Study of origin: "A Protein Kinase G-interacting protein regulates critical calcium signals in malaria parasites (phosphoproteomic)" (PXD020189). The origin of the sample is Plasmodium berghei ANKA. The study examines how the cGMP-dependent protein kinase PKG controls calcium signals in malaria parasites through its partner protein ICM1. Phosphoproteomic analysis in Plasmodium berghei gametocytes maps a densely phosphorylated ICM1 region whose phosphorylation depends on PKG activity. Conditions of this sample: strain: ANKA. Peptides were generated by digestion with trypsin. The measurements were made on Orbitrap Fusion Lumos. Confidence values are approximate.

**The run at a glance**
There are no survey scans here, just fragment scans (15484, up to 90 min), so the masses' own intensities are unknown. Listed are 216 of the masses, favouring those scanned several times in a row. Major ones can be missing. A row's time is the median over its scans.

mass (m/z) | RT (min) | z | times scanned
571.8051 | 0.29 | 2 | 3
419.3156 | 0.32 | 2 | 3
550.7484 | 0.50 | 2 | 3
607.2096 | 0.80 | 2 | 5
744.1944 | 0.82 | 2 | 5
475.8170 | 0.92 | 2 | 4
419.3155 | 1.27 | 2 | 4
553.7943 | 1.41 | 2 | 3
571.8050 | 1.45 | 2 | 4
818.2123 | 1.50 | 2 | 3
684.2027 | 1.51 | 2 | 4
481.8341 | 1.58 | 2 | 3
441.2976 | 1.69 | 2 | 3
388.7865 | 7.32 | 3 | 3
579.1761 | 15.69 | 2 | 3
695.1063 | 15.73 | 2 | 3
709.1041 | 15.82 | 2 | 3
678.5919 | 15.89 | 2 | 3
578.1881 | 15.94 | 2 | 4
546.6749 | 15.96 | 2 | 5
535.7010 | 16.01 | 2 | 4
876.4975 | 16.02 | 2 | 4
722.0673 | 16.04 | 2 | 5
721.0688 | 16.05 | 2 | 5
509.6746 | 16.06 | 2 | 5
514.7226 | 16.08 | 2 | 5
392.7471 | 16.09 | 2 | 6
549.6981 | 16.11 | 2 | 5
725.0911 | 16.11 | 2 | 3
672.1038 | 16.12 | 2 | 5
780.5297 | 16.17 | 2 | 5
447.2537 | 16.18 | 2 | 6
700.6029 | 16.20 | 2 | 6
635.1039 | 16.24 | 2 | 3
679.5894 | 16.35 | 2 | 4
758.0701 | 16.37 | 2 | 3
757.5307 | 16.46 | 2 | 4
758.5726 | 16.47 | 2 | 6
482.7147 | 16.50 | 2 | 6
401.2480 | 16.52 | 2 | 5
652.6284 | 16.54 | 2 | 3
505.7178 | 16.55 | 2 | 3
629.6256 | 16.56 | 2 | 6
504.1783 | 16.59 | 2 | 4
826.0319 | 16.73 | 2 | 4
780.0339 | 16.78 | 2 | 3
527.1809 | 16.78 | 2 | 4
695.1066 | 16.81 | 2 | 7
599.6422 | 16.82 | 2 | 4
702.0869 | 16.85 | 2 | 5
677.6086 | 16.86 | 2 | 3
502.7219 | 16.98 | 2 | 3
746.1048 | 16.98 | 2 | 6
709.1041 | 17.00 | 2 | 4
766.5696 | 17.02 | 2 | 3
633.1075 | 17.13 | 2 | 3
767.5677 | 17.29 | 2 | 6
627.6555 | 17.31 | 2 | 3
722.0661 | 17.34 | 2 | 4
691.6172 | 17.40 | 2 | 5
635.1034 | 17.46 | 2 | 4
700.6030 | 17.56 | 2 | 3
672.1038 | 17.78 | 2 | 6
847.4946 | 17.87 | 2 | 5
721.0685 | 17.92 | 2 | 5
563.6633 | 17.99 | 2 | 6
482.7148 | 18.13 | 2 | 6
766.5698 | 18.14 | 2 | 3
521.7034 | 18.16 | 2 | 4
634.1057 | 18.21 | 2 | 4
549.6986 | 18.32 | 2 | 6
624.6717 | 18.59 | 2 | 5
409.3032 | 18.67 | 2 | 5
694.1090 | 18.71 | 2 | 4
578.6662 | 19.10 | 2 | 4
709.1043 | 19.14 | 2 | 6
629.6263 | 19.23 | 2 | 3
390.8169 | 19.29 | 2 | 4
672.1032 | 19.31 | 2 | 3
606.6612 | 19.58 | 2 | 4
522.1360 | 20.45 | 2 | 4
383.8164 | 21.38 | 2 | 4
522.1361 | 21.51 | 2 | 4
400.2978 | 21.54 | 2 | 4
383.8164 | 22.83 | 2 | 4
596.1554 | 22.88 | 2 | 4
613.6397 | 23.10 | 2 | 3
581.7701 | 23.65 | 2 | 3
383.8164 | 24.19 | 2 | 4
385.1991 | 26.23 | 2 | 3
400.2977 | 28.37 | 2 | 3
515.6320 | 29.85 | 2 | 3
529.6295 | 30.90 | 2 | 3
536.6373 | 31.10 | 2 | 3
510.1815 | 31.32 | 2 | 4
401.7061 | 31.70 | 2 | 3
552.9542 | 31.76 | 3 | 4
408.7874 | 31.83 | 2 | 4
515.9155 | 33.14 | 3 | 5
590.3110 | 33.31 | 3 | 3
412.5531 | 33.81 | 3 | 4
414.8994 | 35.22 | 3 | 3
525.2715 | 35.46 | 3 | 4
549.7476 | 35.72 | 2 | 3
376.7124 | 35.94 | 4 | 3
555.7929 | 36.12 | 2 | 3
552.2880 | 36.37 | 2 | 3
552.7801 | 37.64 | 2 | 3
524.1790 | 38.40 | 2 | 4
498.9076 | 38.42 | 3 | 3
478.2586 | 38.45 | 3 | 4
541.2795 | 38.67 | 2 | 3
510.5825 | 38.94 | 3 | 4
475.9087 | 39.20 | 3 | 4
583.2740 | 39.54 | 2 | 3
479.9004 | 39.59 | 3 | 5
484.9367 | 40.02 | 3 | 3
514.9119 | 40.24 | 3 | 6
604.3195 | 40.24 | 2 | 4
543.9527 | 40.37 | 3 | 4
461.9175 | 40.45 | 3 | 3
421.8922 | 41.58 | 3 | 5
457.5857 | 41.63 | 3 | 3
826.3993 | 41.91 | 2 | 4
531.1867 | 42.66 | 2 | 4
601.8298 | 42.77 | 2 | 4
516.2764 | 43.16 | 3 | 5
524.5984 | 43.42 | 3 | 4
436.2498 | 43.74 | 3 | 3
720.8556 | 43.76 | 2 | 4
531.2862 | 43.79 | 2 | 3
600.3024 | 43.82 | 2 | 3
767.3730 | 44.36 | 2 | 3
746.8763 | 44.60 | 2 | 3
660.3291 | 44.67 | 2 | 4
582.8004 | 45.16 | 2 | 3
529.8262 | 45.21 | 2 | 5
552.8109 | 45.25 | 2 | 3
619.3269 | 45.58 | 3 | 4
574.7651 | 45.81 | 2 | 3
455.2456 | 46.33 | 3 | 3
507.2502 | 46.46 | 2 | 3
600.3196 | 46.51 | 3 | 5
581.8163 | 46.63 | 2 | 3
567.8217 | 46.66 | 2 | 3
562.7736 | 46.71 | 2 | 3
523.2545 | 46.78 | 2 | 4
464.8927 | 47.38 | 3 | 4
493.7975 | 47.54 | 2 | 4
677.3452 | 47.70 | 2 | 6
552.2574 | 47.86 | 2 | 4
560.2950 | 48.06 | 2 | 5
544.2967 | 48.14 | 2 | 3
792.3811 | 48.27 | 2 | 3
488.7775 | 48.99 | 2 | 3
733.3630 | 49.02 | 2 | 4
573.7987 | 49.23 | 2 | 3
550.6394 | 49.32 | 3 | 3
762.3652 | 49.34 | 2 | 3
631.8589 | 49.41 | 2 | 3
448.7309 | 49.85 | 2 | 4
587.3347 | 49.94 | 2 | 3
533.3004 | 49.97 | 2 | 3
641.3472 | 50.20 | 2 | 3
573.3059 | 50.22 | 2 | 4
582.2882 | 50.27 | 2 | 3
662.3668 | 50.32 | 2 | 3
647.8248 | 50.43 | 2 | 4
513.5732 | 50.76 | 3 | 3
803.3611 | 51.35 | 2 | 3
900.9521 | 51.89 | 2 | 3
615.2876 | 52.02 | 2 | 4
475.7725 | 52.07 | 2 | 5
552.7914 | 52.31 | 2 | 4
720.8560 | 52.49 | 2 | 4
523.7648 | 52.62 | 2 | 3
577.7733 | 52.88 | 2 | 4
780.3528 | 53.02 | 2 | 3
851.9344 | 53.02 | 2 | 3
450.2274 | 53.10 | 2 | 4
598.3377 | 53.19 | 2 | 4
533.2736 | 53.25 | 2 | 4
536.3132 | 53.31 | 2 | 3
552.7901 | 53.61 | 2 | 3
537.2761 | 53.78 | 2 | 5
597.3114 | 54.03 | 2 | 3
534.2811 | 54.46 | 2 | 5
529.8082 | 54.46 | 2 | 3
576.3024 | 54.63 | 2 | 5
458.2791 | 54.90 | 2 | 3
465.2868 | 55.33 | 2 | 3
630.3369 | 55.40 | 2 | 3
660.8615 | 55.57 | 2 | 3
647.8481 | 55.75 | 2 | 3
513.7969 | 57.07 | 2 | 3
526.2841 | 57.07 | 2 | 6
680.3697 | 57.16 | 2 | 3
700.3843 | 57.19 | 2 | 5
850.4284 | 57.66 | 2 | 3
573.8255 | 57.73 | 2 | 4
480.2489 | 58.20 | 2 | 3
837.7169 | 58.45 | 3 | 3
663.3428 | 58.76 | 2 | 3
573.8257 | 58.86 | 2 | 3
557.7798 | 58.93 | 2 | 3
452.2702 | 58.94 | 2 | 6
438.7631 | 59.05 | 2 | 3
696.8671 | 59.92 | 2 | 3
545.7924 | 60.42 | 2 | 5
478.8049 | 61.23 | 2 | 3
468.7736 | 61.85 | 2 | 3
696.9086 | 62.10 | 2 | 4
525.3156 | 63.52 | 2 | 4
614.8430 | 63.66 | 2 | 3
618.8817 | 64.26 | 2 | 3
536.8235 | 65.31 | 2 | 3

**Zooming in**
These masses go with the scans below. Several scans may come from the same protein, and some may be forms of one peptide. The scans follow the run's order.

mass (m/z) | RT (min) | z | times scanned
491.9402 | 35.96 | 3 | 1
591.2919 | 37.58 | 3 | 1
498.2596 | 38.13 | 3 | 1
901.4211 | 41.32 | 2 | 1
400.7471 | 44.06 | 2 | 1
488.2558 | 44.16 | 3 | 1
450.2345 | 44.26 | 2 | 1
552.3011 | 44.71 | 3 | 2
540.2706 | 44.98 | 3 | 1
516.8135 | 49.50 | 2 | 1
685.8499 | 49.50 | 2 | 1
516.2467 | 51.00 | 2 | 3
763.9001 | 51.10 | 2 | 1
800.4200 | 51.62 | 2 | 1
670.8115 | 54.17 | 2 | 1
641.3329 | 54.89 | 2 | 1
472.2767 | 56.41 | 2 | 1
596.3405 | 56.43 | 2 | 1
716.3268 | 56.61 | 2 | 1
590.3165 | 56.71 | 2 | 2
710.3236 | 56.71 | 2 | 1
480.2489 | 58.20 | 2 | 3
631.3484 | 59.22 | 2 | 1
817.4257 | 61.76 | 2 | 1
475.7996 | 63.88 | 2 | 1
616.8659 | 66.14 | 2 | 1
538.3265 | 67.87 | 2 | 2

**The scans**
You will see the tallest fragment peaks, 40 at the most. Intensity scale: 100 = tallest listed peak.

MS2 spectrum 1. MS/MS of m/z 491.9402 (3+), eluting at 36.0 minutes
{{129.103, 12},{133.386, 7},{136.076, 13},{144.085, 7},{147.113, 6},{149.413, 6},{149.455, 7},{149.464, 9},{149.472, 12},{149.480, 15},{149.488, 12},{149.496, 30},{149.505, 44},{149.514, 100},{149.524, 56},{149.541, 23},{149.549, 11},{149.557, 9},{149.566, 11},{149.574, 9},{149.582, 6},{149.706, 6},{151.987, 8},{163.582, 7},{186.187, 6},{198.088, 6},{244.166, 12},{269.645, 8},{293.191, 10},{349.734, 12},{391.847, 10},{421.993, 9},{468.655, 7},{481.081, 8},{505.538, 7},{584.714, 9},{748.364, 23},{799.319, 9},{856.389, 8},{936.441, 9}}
Labelled peaks: {"129.103": "b2^2+", "147.113": "y1", "244.166": "y2", "748.364": "y6"}
Possible peptides:
- KKENIINNEFPK (likely, 65%)
Source protein: DOP1 N-terminal domain-containing protein (PBANKA_0404000, A0A509AKI3), if the peptide is right

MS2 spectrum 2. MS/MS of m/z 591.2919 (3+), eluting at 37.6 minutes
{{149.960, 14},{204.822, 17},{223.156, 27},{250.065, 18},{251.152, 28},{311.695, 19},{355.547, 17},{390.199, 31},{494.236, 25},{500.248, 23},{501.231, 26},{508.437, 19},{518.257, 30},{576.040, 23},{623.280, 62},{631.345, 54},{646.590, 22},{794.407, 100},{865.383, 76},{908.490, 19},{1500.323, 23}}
Labelled peaks: {"223.156": "a2", "251.152": "b2", "390.199": "y3", "494.236": "b4", "500.248": "y4-H2O", "501.231": "y4-NH3", "518.257": "y4", "623.280": "b5", "631.345": "y5", "794.407": "y6", "865.383": "b7"}
Possible peptides:
- HIENEQNLYIQNEK (confident, 99%)
Source protein: Spindle pole body protein, putative (PBANKA_0402100, A0A509ADS7)

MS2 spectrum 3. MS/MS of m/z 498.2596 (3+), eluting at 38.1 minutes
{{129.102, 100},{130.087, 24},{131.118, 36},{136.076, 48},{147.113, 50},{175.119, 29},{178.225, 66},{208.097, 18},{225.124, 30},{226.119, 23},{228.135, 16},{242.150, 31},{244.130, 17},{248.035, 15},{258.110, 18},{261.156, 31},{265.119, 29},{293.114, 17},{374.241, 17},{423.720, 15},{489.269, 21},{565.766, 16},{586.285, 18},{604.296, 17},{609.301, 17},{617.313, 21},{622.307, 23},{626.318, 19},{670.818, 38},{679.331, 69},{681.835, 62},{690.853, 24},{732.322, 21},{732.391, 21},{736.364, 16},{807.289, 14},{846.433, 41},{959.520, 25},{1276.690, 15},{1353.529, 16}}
Labelled peaks: {"129.102": "y1-H2O", "130.087": "y1-NH3", "136.076": "Y immonium", "147.113": "y1", "225.124": "b2-NH3", "228.135": "int LN", "242.150": "b2", "244.130": "y2-NH3", "258.110": "int QE", "261.156": "y2", "265.119": "int EY-CO", "293.114": "int EY", "374.241": "y3", "423.720": "y7^2+", "489.269": "y4", "586.285": "y5-H2O", "604.296": "y5", "617.313": "y10-H2O^2+", "626.318": "y10^2+", "681.835": "y11-NH3^2+", "732.391": "y6", "846.433": "y7", "959.520": "y8"}
Possible peptides:
- LQEYLNKDDINK (confident, 99%)
Source protein: Spindle pole body protein, putative (PBANKA_0402100, A0A509ADS7)

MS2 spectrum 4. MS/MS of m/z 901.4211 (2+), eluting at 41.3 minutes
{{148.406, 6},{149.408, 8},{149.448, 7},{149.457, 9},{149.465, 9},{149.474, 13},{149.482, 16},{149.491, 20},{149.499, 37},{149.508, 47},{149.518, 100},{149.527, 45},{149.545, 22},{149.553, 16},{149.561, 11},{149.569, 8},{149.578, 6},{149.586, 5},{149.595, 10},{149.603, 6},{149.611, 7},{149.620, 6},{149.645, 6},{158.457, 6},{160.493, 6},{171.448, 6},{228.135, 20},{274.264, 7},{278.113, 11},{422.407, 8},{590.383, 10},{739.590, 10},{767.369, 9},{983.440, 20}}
Labelled peaks: {"228.135": "b2", "767.369": "y6", "983.440": "y8"}
Possible peptides:
- INYNSNLDTNYNTQK (possible, 60%)
Source protein: Spindle pole body protein, putative (PBANKA_0402100, A0A509ADS7), if the peptide is right

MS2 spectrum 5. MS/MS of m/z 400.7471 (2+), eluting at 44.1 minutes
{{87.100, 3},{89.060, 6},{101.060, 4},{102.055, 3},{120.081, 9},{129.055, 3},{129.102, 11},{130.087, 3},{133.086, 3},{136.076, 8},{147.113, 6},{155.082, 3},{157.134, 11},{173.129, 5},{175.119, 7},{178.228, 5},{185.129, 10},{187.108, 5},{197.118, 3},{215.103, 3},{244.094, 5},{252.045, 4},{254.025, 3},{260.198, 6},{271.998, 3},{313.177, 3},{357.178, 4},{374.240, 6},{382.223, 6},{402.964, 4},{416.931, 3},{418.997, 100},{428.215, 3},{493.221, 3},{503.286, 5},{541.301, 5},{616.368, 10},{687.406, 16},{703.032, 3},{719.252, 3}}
Labelled peaks: {"102.055": "E immonium", "129.102": "y1-H2O", "130.087": "y1-NH3", "147.113": "y1", "157.134": "a2", "185.129": "b2", "260.198": "y2", "357.178": "int IEN", "374.240": "y3", "428.215": "int AIEN", "503.286": "y4", "541.301": "b5", "616.368": "y5", "687.406": "y6"}
Possible peptides:
- IAIENLK (probable, 85%)
- LAIENLK (unlikely, 10%)
The sequence fits with Ile and with Leu.
Source protein: DOP1 N-terminal domain-containing protein (PBANKA_0404000, A0A509AKI3)

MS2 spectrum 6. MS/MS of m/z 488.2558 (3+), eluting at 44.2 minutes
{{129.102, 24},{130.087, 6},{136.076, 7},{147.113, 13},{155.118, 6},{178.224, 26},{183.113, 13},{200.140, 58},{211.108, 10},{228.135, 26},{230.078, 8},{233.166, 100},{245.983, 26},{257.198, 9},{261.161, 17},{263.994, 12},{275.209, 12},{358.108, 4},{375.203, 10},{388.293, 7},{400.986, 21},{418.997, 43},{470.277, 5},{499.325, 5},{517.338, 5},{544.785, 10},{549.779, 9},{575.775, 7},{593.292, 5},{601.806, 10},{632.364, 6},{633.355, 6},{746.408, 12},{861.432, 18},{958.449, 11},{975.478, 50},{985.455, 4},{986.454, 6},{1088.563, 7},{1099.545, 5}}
Labelled peaks: {"129.102": "y1-H2O", "130.087": "y1-NH3", "147.113": "y1", "200.140": "int IN-CO", "228.135": "int IN", "230.078": "int ND", "233.166": "a2", "257.198": "y2-H2O", "261.161": "b2", "275.209": "y2", "375.203": "b3", "388.293": "y3", "470.277": "b4-H2O", "499.325": "y4-H2O", "517.338": "y4", "544.785": "y9^2+", "593.292": "y10-NH3^2+", "601.806": "y10^2+", "632.364": "y5", "746.408": "y6", "861.432": "y7", "958.449": "y8-NH3", "975.478": "y8", "1088.563": "y9"}
Possible peptides:
- FINLNDNDEIKK (confident, 99%)
Source protein: DOP1 N-terminal domain-containing protein (PBANKA_0404000, A0A509AKI3)

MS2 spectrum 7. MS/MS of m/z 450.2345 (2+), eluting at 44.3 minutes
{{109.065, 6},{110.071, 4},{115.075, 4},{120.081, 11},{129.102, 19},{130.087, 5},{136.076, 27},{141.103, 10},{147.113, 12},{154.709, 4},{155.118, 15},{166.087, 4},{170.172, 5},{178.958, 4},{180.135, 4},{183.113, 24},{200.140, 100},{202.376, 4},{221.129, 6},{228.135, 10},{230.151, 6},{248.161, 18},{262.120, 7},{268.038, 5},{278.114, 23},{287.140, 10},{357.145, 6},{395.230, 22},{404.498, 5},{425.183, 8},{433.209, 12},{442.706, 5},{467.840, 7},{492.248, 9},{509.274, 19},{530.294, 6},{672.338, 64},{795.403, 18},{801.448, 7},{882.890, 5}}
Labelled peaks: {"120.081": "F immonium", "129.102": "y1-H2O", "130.087": "y1-NH3", "136.076": "Y immonium", "147.113": "y1", "200.140": "a2", "228.135": "b2", "230.151": "y2-H2O", "248.161": "y2", "262.120": "int NF", "278.114": "int YN", "395.230": "y3", "425.183": "int YNF", "492.248": "y4-NH3", "509.274": "y4", "672.338": "y5"}
Possible peptides:
- NIYNFTK (confident, 99%)
Source protein: Spindle pole body protein, putative (PBANKA_0402100, A0A509ADS7)

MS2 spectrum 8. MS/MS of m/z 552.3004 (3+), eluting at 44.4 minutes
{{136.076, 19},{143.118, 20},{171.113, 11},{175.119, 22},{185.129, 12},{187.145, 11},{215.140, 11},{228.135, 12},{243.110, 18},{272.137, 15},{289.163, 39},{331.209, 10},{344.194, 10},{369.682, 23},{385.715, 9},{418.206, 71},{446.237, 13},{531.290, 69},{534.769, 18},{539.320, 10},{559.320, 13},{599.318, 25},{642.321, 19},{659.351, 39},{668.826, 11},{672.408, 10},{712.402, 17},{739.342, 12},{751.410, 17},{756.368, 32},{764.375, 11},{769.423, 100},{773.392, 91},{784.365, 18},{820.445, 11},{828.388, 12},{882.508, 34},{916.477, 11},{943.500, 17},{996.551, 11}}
Labelled peaks: {"143.118": "int GL-CO", "171.113": "int GL", "175.119": "y1", "228.135": "int IN", "243.110": "int NQ", "272.137": "y2-NH3", "289.163": "y2", "344.194": "b3", "418.206": "y3", "531.290": "y4", "539.320": "int PTGLGI", "599.318": "b6", "642.321": "y5-NH3", "659.351": "y5", "712.402": "b7", "751.410": "b8-H2O", "756.368": "y6-NH3", "769.423": "b8", "773.392": "y6", "882.508": "b9", "943.500": "y8", "996.551": "b10"}
Possible peptides:
- KTNPTGLGINQLENR (confident, 99%)
Source protein: Spindle pole body protein, putative (PBANKA_0402100, A0A509ADS7)

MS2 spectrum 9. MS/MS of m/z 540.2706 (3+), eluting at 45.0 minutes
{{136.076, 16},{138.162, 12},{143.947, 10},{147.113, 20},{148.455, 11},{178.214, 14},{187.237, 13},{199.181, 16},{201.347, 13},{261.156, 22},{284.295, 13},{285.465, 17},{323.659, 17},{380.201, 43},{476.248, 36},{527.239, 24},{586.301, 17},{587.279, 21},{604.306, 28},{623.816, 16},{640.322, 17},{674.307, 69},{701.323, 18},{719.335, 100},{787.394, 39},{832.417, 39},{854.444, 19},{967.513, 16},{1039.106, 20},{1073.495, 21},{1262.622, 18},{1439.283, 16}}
Labelled peaks: {"147.113": "y1", "261.156": "y2", "476.248": "y4", "527.239": "b4", "586.301": "y5-H2O", "587.279": "y5-NH3", "604.306": "y5", "674.307": "b5", "701.323": "y6-H2O", "719.335": "y6", "787.394": "b6", "832.417": "y7"}
Possible peptides:
- FNHQFLIDQTNNK (confident, 99%)
Source protein: Spindle pole body protein, putative (PBANKA_0402100, A0A509ADS7)

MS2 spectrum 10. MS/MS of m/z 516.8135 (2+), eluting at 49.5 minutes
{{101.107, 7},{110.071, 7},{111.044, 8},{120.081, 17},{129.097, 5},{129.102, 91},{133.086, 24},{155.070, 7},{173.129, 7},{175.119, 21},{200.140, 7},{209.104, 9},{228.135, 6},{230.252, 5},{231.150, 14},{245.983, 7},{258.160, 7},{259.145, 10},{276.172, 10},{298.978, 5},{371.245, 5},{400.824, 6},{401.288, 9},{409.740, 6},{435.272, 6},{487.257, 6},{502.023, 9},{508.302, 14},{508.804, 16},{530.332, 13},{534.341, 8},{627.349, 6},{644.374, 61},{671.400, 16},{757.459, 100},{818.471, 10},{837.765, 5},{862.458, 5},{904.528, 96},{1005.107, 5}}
Labelled peaks: {"101.107": "a1", "120.081": "F immonium", "175.119": "y1", "200.140": "int IN-CO", "228.135": "int IN", "258.160": "b2-H2O", "259.145": "b2-NH3", "276.172": "b2", "371.245": "b3-H2O", "401.288": "y3", "508.302": "precursor-NH3^2+", "508.804": "precursor-NH3^2+ isotope", "530.332": "y4", "627.349": "y5-NH3", "644.374": "y5", "757.459": "y6", "904.528": "y7"}
Possible peptides:
- KFINELLR (confident, 99%)
Source protein: Spindle pole body protein, putative (PBANKA_0402100, A0A509ADS7)

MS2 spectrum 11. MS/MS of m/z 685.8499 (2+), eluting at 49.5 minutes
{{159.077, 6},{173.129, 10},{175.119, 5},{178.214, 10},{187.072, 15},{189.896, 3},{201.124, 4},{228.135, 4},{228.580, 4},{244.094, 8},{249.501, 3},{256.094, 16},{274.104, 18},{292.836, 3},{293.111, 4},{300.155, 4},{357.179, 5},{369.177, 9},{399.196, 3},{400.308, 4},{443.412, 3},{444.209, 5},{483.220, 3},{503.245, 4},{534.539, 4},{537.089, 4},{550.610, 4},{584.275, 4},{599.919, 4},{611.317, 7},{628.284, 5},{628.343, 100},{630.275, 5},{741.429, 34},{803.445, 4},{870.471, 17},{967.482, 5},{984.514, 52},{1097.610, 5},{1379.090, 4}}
Labelled peaks: {"159.077": "a2", "173.129": "int SI-CO", "175.119": "y1", "187.072": "b2", "201.124": "int SI", "228.135": "int IN", "244.094": "int NE", "256.094": "b3-H2O", "274.104": "b3", "357.179": "int INE", "369.177": "b4-H2O", "444.209": "int SINE", "483.220": "b5-H2O", "611.317": "y5-NH3", "628.343": "y5", "630.275": "b6", "741.429": "y6", "870.471": "y7", "967.482": "y8-NH3", "984.514": "y8"}
Possible peptides:
- DASINEIPEQVR (confident, 99%)
Source protein: Spindle pole body protein, putative (PBANKA_0402100, A0A509ADS7)

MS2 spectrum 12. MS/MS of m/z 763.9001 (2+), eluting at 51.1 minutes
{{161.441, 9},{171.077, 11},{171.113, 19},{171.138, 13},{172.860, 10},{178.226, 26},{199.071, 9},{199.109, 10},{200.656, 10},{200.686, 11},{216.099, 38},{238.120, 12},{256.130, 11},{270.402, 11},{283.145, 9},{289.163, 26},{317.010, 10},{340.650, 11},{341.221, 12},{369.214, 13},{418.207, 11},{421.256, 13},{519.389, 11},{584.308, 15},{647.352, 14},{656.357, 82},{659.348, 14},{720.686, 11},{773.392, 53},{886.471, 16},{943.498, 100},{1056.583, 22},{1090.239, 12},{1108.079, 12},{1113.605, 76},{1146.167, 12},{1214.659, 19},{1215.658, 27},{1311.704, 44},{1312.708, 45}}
Compared with scan 8, this peptide measures about 128.09 Da lighter. The peaks in common include scan 8's y2, y3, y5, y6 and y8. Shifted by that mass: scan 8's b3 to 216.099 (b2 here), b7 to 584.308 (b6 here).
Labelled peaks: {"171.113": "int GL", "199.071": "b2-NH3", "199.109": "int PT", "216.099": "b2", "238.120": "int PTG-H2O", "256.130": "int PTG", "289.163": "y2", "341.221": "int GLGI", "369.214": "int PTGL", "418.207": "y3", "584.308": "b6", "647.352": "y12-H2O^2+", "656.357": "y12^2+", "659.348": "y5", "773.392": "y6", "886.471": "y7", "943.498": "y8", "1056.583": "y9", "1113.605": "y10", "1214.659": "y11", "1215.658": "y11 isotope", "1311.704": "y12", "1312.708": "y12 isotope"}
Possible peptides:
- TNPTGLGINQLENR (confident, 99%)
Source protein: Spindle pole body protein, putative (PBANKA_0402100, A0A509ADS7)

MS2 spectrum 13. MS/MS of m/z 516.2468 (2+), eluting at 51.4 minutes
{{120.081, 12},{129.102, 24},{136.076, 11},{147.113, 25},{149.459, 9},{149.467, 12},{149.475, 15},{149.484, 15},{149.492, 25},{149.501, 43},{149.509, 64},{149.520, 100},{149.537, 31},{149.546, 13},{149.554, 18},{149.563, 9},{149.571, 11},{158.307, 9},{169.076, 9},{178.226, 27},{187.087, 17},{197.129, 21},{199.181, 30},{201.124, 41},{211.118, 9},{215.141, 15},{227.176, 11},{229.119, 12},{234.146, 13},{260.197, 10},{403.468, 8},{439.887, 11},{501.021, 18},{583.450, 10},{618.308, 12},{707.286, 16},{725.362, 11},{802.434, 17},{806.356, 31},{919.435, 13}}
Labelled peaks: none
Possible peptides: unidentified

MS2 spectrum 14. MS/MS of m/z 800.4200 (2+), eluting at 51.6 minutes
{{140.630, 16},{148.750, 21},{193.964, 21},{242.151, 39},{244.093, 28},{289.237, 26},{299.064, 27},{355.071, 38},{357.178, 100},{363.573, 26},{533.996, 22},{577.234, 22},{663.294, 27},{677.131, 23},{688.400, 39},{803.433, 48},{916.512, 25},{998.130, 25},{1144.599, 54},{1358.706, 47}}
Labelled peaks: {"242.151": "b2", "244.093": "int QD", "357.178": "b3", "688.400": "y6", "803.433": "y7", "916.512": "y8", "1144.599": "y10", "1358.706": "y12"}
Possible peptides:
- IQDVNNLDSNINLK (probable, 90%)
Source protein: DOP1 N-terminal domain-containing protein (PBANKA_0404000, A0A509AKI3)

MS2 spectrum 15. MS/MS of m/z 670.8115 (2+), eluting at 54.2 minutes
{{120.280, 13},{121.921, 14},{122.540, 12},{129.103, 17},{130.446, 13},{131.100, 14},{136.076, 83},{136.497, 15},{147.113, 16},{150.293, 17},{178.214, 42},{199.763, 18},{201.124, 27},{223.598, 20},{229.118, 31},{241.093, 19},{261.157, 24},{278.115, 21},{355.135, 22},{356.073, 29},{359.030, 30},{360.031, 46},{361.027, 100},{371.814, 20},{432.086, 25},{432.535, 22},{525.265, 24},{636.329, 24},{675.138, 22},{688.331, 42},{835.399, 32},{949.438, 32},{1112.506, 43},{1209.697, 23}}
Labelled peaks: {"129.103": "y1-H2O", "136.076": "Y immonium", "147.113": "y1", "201.124": "a2", "229.118": "b2", "261.157": "y2", "525.265": "y4", "688.331": "y5", "835.399": "y6", "949.438": "y7", "1112.506": "y8"}
Possible peptides:
- LDYNFYYTNK (confident, 99%)
Source protein: Spindle pole body protein, putative (PBANKA_0402100, A0A509ADS7)

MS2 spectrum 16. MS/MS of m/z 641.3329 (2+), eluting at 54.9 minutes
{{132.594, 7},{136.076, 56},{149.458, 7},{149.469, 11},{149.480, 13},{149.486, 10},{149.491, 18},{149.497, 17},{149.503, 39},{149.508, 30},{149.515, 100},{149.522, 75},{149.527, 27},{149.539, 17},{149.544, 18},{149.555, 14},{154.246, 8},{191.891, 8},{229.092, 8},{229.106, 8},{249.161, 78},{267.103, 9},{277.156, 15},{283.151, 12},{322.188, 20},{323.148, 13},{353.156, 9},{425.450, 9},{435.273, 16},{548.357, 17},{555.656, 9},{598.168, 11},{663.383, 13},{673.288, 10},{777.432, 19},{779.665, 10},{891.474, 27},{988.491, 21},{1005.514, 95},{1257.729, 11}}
Labelled peaks: {"136.076": "Y immonium", "229.092": "int NN", "249.161": "a2", "277.156": "b2", "322.188": "y2", "435.273": "y3", "548.357": "y4", "663.383": "y5", "777.432": "y6", "891.474": "y7", "988.491": "y8-NH3", "1005.514": "y8"}
Possible peptides:
- YINNNDIIFR (confident, 99%)
Source protein: Spindle pole body protein, putative (PBANKA_0402100, A0A509ADS7)

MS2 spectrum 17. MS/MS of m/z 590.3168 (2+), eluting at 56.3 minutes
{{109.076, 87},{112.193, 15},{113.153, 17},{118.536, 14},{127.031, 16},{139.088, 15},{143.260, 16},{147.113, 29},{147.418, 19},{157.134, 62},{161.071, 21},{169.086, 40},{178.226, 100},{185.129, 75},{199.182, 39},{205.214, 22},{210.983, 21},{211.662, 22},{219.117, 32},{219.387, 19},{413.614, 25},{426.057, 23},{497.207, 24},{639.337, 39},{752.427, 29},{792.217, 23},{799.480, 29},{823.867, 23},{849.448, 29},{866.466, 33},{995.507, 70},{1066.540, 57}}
Labelled peaks: {"147.113": "y1", "157.134": "a2", "185.129": "b2", "639.337": "y5", "752.427": "y6", "866.466": "y7", "995.507": "y8", "1066.540": "y9"}
Possible peptides:
- IAENISEYLK (confident, 99%)
Source protein: DOP1 N-terminal domain-containing protein (PBANKA_0404000, A0A509AKI3)

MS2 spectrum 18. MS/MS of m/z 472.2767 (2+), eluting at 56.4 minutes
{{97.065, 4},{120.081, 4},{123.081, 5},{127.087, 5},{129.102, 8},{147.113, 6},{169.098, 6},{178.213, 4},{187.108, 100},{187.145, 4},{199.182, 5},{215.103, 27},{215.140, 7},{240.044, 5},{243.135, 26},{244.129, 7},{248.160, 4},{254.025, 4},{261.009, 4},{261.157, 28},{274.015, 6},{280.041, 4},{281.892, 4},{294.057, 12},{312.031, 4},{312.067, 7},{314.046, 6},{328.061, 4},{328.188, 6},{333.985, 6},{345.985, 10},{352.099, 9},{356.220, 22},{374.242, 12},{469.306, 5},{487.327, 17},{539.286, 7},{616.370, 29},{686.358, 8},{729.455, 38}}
Labelled peaks: {"129.102": "y1-H2O", "147.113": "y1", "187.108": "a2", "215.103": "b2", "215.140": "int IE-CO", "243.135": "int IE", "244.129": "y2-NH3", "261.157": "y2", "328.188": "b3", "356.220": "int IEL", "374.242": "y3", "469.306": "int IELI", "487.327": "y4", "616.370": "y5", "729.455": "y6"}
Possible peptides:
- DVIELINK (confident, 99%)
Source protein: DOP1 N-terminal domain-containing protein (PBANKA_0404000, A0A509AKI3)

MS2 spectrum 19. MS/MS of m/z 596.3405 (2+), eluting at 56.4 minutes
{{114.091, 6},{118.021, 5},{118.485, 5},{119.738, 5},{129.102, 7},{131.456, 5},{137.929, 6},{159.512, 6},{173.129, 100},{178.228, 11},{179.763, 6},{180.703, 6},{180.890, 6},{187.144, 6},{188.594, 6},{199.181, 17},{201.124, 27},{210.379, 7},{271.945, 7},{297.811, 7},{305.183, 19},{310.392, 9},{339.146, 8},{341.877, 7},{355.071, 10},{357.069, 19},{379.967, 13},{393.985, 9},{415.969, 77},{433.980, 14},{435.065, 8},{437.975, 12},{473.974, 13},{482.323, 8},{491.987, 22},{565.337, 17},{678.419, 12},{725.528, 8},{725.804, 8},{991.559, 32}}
Labelled peaks: {"129.102": "y1-H2O", "173.129": "a2", "201.124": "b2", "305.183": "y3", "565.337": "y5", "678.419": "y6", "991.559": "y9"}
Possible peptides:
- SIANQIFITGK (probable, 90%)
Source protein: Spindle pole body protein, putative (PBANKA_0402100, A0A509ADS7)

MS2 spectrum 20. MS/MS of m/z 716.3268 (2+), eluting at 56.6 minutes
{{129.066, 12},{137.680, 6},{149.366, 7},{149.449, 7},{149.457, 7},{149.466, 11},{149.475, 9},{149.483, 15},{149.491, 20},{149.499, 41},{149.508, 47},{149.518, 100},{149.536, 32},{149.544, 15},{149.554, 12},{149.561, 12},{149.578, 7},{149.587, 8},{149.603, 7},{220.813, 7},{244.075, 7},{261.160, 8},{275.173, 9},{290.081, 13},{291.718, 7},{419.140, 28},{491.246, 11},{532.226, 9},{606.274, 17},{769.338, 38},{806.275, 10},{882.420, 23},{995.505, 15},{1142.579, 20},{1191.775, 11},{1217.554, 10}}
Labelled peaks: {"275.173": "y2", "290.081": "b2", "419.140": "b3-H2O", "491.246": "y4", "532.226": "b4-H2O", "606.274": "y5", "769.338": "y6", "882.420": "y7", "995.505": "y8", "1142.579": "y9"}
Possible peptides:
- EC(+57.02)FLLYDSEQK (confident, 99%)
Source protein: Spindle pole body protein, putative (PBANKA_0402100, A0A509ADS7)

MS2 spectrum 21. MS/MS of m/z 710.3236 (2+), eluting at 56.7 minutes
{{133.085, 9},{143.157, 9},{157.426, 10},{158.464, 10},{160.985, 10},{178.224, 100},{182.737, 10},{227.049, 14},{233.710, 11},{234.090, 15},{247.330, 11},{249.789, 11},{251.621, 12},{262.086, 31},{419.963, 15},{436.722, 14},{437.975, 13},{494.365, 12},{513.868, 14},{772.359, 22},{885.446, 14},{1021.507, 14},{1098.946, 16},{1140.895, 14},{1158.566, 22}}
Labelled peaks: {"234.090": "a2", "262.086": "b2", "772.359": "y6", "885.446": "y7", "1158.566": "y9"}
Possible peptides:
- TC(+57.02)LC(+57.02)LFNNYSK (probable, 90%)
Source protein: Spindle pole body protein, putative (PBANKA_0402100, A0A509ADS7)

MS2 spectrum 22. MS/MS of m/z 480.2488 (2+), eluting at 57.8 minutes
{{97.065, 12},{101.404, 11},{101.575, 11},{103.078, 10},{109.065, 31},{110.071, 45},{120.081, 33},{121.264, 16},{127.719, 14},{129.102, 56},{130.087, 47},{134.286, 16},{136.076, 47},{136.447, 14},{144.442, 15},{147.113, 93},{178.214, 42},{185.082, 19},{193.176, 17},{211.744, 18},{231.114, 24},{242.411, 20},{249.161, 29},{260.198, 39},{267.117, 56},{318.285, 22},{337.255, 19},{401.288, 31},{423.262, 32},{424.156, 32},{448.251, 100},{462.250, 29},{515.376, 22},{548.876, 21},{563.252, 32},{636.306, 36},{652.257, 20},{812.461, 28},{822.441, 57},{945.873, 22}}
Labelled peaks: {"120.081": "F immonium", "129.102": "y1-H2O", "130.087": "y1-NH3", "136.076": "Y immonium", "147.113": "y1", "231.114": "b2-CH4SO", "260.198": "y2", "267.117": "a2", "423.262": "y3", "424.156": "b3", "448.251": "precursor-CH4SO^2+", "636.306": "b5-CH4SO", "812.461": "y6"}
Possible peptides:
- M(+15.99)FELYIK (likely, 80%)
Source protein: Spindle pole body protein, putative (PBANKA_0402100, A0A509ADS7), if the peptide is right

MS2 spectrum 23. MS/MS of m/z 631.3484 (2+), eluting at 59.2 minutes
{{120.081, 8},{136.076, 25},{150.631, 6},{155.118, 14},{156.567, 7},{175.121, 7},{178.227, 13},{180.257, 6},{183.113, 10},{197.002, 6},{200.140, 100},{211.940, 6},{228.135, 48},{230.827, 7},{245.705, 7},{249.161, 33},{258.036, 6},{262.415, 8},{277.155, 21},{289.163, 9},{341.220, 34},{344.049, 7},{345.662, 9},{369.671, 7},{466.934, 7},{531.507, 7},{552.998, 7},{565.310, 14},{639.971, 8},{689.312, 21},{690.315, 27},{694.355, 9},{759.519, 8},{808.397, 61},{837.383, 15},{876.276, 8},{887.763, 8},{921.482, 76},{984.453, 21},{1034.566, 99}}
Labelled peaks: {"136.076": "Y immonium", "175.121": "y1", "200.140": "a2", "228.135": "b2", "249.161": "int YI-CO", "277.155": "int YI", "289.163": "y2", "341.220": "b3", "565.310": "y4", "694.355": "y5", "808.397": "y6", "921.482": "y7", "1034.566": "y8"}
Possible peptides:
- NILLNEYINR (confident, 99%)
Source protein: Spindle pole body protein, putative (PBANKA_0402100, A0A509ADS7)

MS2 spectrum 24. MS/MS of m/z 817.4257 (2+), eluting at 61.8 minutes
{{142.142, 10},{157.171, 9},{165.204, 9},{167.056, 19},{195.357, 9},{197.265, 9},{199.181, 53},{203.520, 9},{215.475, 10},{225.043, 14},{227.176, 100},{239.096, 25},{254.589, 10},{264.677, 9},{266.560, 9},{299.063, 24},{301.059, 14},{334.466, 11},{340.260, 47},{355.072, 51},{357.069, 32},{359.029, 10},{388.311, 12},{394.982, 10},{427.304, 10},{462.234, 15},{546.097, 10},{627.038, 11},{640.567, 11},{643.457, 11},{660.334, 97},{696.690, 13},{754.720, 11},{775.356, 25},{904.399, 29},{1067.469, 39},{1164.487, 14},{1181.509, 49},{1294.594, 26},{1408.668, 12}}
Labelled peaks: {"199.181": "a2", "227.176": "b2", "340.260": "b3", "462.234": "y4", "660.334": "y6", "775.356": "y7", "904.399": "y8", "1067.469": "y9", "1164.487": "y10-NH3", "1181.509": "y10", "1294.594": "y11"}
Possible peptides:
- LLLLNYEDPTSNNK (confident, 99%)
Source protein: Spindle pole body protein, putative (PBANKA_0402100, A0A509ADS7)

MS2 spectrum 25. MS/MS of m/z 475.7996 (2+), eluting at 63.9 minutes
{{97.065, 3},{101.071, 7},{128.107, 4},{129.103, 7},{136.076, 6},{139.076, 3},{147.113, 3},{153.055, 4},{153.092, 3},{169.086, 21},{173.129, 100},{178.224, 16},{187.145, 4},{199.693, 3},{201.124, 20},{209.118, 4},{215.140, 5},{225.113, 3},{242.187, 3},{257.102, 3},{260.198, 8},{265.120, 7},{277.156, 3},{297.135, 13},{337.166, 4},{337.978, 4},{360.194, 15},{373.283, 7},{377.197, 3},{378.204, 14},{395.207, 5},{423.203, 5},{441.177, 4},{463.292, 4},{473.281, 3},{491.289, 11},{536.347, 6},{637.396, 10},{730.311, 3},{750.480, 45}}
Labelled peaks: {"129.103": "y1-H2O", "136.076": "Y immonium", "147.113": "y1", "173.129": "a2", "187.145": "int LT-CO", "201.124": "b2", "215.140": "int LT", "242.187": "y2-H2O", "260.198": "y2", "265.120": "int TY", "277.156": "int YL", "360.194": "int LTY-H2O", "373.283": "y3", "378.204": "int LTY", "491.289": "int LTYL", "536.347": "y4", "637.396": "y5", "750.480": "y6"}
Possible peptides:
- TVLTYLLK (confident, 99%)
Source protein: Spindle pole body protein, putative (PBANKA_0402100, A0A509ADS7)

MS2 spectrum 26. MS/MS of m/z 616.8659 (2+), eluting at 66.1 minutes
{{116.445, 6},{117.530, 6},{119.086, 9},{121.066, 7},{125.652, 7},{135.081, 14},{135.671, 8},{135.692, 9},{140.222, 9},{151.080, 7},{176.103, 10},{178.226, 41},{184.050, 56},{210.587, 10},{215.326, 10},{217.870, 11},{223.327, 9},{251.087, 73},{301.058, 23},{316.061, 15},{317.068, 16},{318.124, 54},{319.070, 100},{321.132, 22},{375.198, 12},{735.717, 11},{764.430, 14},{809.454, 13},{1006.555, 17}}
Labelled peaks: {"375.198": "y3", "764.430": "y6", "1006.555": "y8"}
Possible peptides:
- IILEYIINNK (probable, 90%)
Source protein: DOP1 N-terminal domain-containing protein (PBANKA_0404000, A0A509AKI3)

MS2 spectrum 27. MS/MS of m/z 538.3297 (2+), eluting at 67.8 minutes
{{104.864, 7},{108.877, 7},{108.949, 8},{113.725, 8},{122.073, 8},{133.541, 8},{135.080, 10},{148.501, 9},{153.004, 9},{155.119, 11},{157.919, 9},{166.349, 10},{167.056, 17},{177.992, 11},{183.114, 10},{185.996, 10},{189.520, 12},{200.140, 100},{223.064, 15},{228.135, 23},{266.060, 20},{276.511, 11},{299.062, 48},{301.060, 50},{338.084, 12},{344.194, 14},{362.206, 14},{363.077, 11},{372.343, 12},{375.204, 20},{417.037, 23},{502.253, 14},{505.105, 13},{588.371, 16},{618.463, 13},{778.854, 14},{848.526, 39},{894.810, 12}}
Labelled peaks: {"200.140": "a2", "228.135": "b2", "344.194": "y3-H2O", "362.206": "y3", "375.204": "b3", "588.371": "y5", "848.526": "y7"}
Possible peptides:
- NIFLIINTK (possible, 55%)
Source protein: Spindle pole body protein, putative (PBANKA_0402100, A0A509ADS7), if the peptide is right

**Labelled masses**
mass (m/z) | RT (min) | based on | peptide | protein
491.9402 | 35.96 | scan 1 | KKENIINNEFPK (uncertain) | DOP1 N-terminal domain-containing protein (A0A509AKI3), if the peptide is right
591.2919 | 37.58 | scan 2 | HIENEQNLYIQNEK | Spindle pole body protein, putative (A0A509ADS7)
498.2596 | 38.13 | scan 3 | LQEYLNKDDINK | Spindle pole body protein, putative (A0A509ADS7)
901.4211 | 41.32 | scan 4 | INYNSNLDTNYNTQK (uncertain) | Spindle pole body protein, putative (A0A509ADS7), if the peptide is right
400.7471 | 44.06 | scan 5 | IAIENLK | DOP1 N-terminal domain-containing protein (A0A509AKI3)
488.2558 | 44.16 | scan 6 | FINLNDNDEIKK | DOP1 N-terminal domain-containing protein (A0A509AKI3)
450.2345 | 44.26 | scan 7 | NIYNFTK | Spindle pole body protein, putative (A0A509ADS7)
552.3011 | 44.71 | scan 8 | KTNPTGLGINQLENR | Spindle pole body protein, putative (A0A509ADS7)
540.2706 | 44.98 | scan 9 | FNHQFLIDQTNNK | Spindle pole body protein, putative (A0A509ADS7)
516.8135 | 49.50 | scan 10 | KFINELLR | Spindle pole body protein, putative (A0A509ADS7)
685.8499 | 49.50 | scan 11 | DASINEIPEQVR | Spindle pole body protein, putative (A0A509ADS7)
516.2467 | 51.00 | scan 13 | unlabelled | -
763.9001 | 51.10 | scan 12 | TNPTGLGINQLENR | Spindle pole body protein, putative (A0A509ADS7)
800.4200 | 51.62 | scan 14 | IQDVNNLDSNINLK | DOP1 N-terminal domain-containing protein (A0A509AKI3)
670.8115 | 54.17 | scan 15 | LDYNFYYTNK | Spindle pole body protein, putative (A0A509ADS7)
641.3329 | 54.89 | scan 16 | YINNNDIIFR | Spindle pole body protein, putative (A0A509ADS7)
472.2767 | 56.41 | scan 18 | DVIELINK | DOP1 N-terminal domain-containing protein (A0A509AKI3)
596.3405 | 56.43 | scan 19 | SIANQIFITGK | Spindle pole body protein, putative (A0A509ADS7)
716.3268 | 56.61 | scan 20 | EC(+57.02)FLLYDSEQK | Spindle pole body protein, putative (A0A509ADS7)
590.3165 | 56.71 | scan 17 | IAENISEYLK | DOP1 N-terminal domain-containing protein (A0A509AKI3)
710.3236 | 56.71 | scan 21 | TC(+57.02)LC(+57.02)LFNNYSK | Spindle pole body protein, putative (A0A509ADS7)
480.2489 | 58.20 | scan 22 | M(+15.99)FELYIK (uncertain) | Spindle pole body protein, putative (A0A509ADS7), if the peptide is right
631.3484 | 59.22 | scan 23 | NILLNEYINR | Spindle pole body protein, putative (A0A509ADS7)
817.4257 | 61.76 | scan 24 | LLLLNYEDPTSNNK | Spindle pole body protein, putative (A0A509ADS7)
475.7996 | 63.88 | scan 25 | TVLTYLLK | Spindle pole body protein, putative (A0A509ADS7)
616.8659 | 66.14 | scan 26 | IILEYIINNK | DOP1 N-terminal domain-containing protein (A0A509AKI3)
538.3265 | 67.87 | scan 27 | NIFLIINTK (uncertain) | Spindle pole body protein, putative (A0A509ADS7), if the peptide is right

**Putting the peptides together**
- Scans 2, 3, 7, 8, 9, 10, 11, 12, 15, 16, 19, 20, 21, 23, 24 and 25: 16 peptides of Spindle pole body protein, putative (PBANKA_0402100, A0A509ADS7). These scans cover residues 27-37, 255-278, 302-311, 738-744, 848-867, 951-961, 1002-1015, 1057-1071, 1085-1108, 1499-1506, 1551-1560 and 1634-1645 of its 1824 residues. Scans 4, 22 and 27 may belong here too.
- Scans 5, 6, 14, 17, 18 and 26: 6 peptides of DOP1 N-terminal domain-containing protein (PBANKA_0404000, A0A509AKI3). These scans cover residues 1095-1104, 1364-1377, 1419-1426, 2412-2423, 2696-2705 and 2756-2762 of its 3311 residues. Scan 1 may belong here too.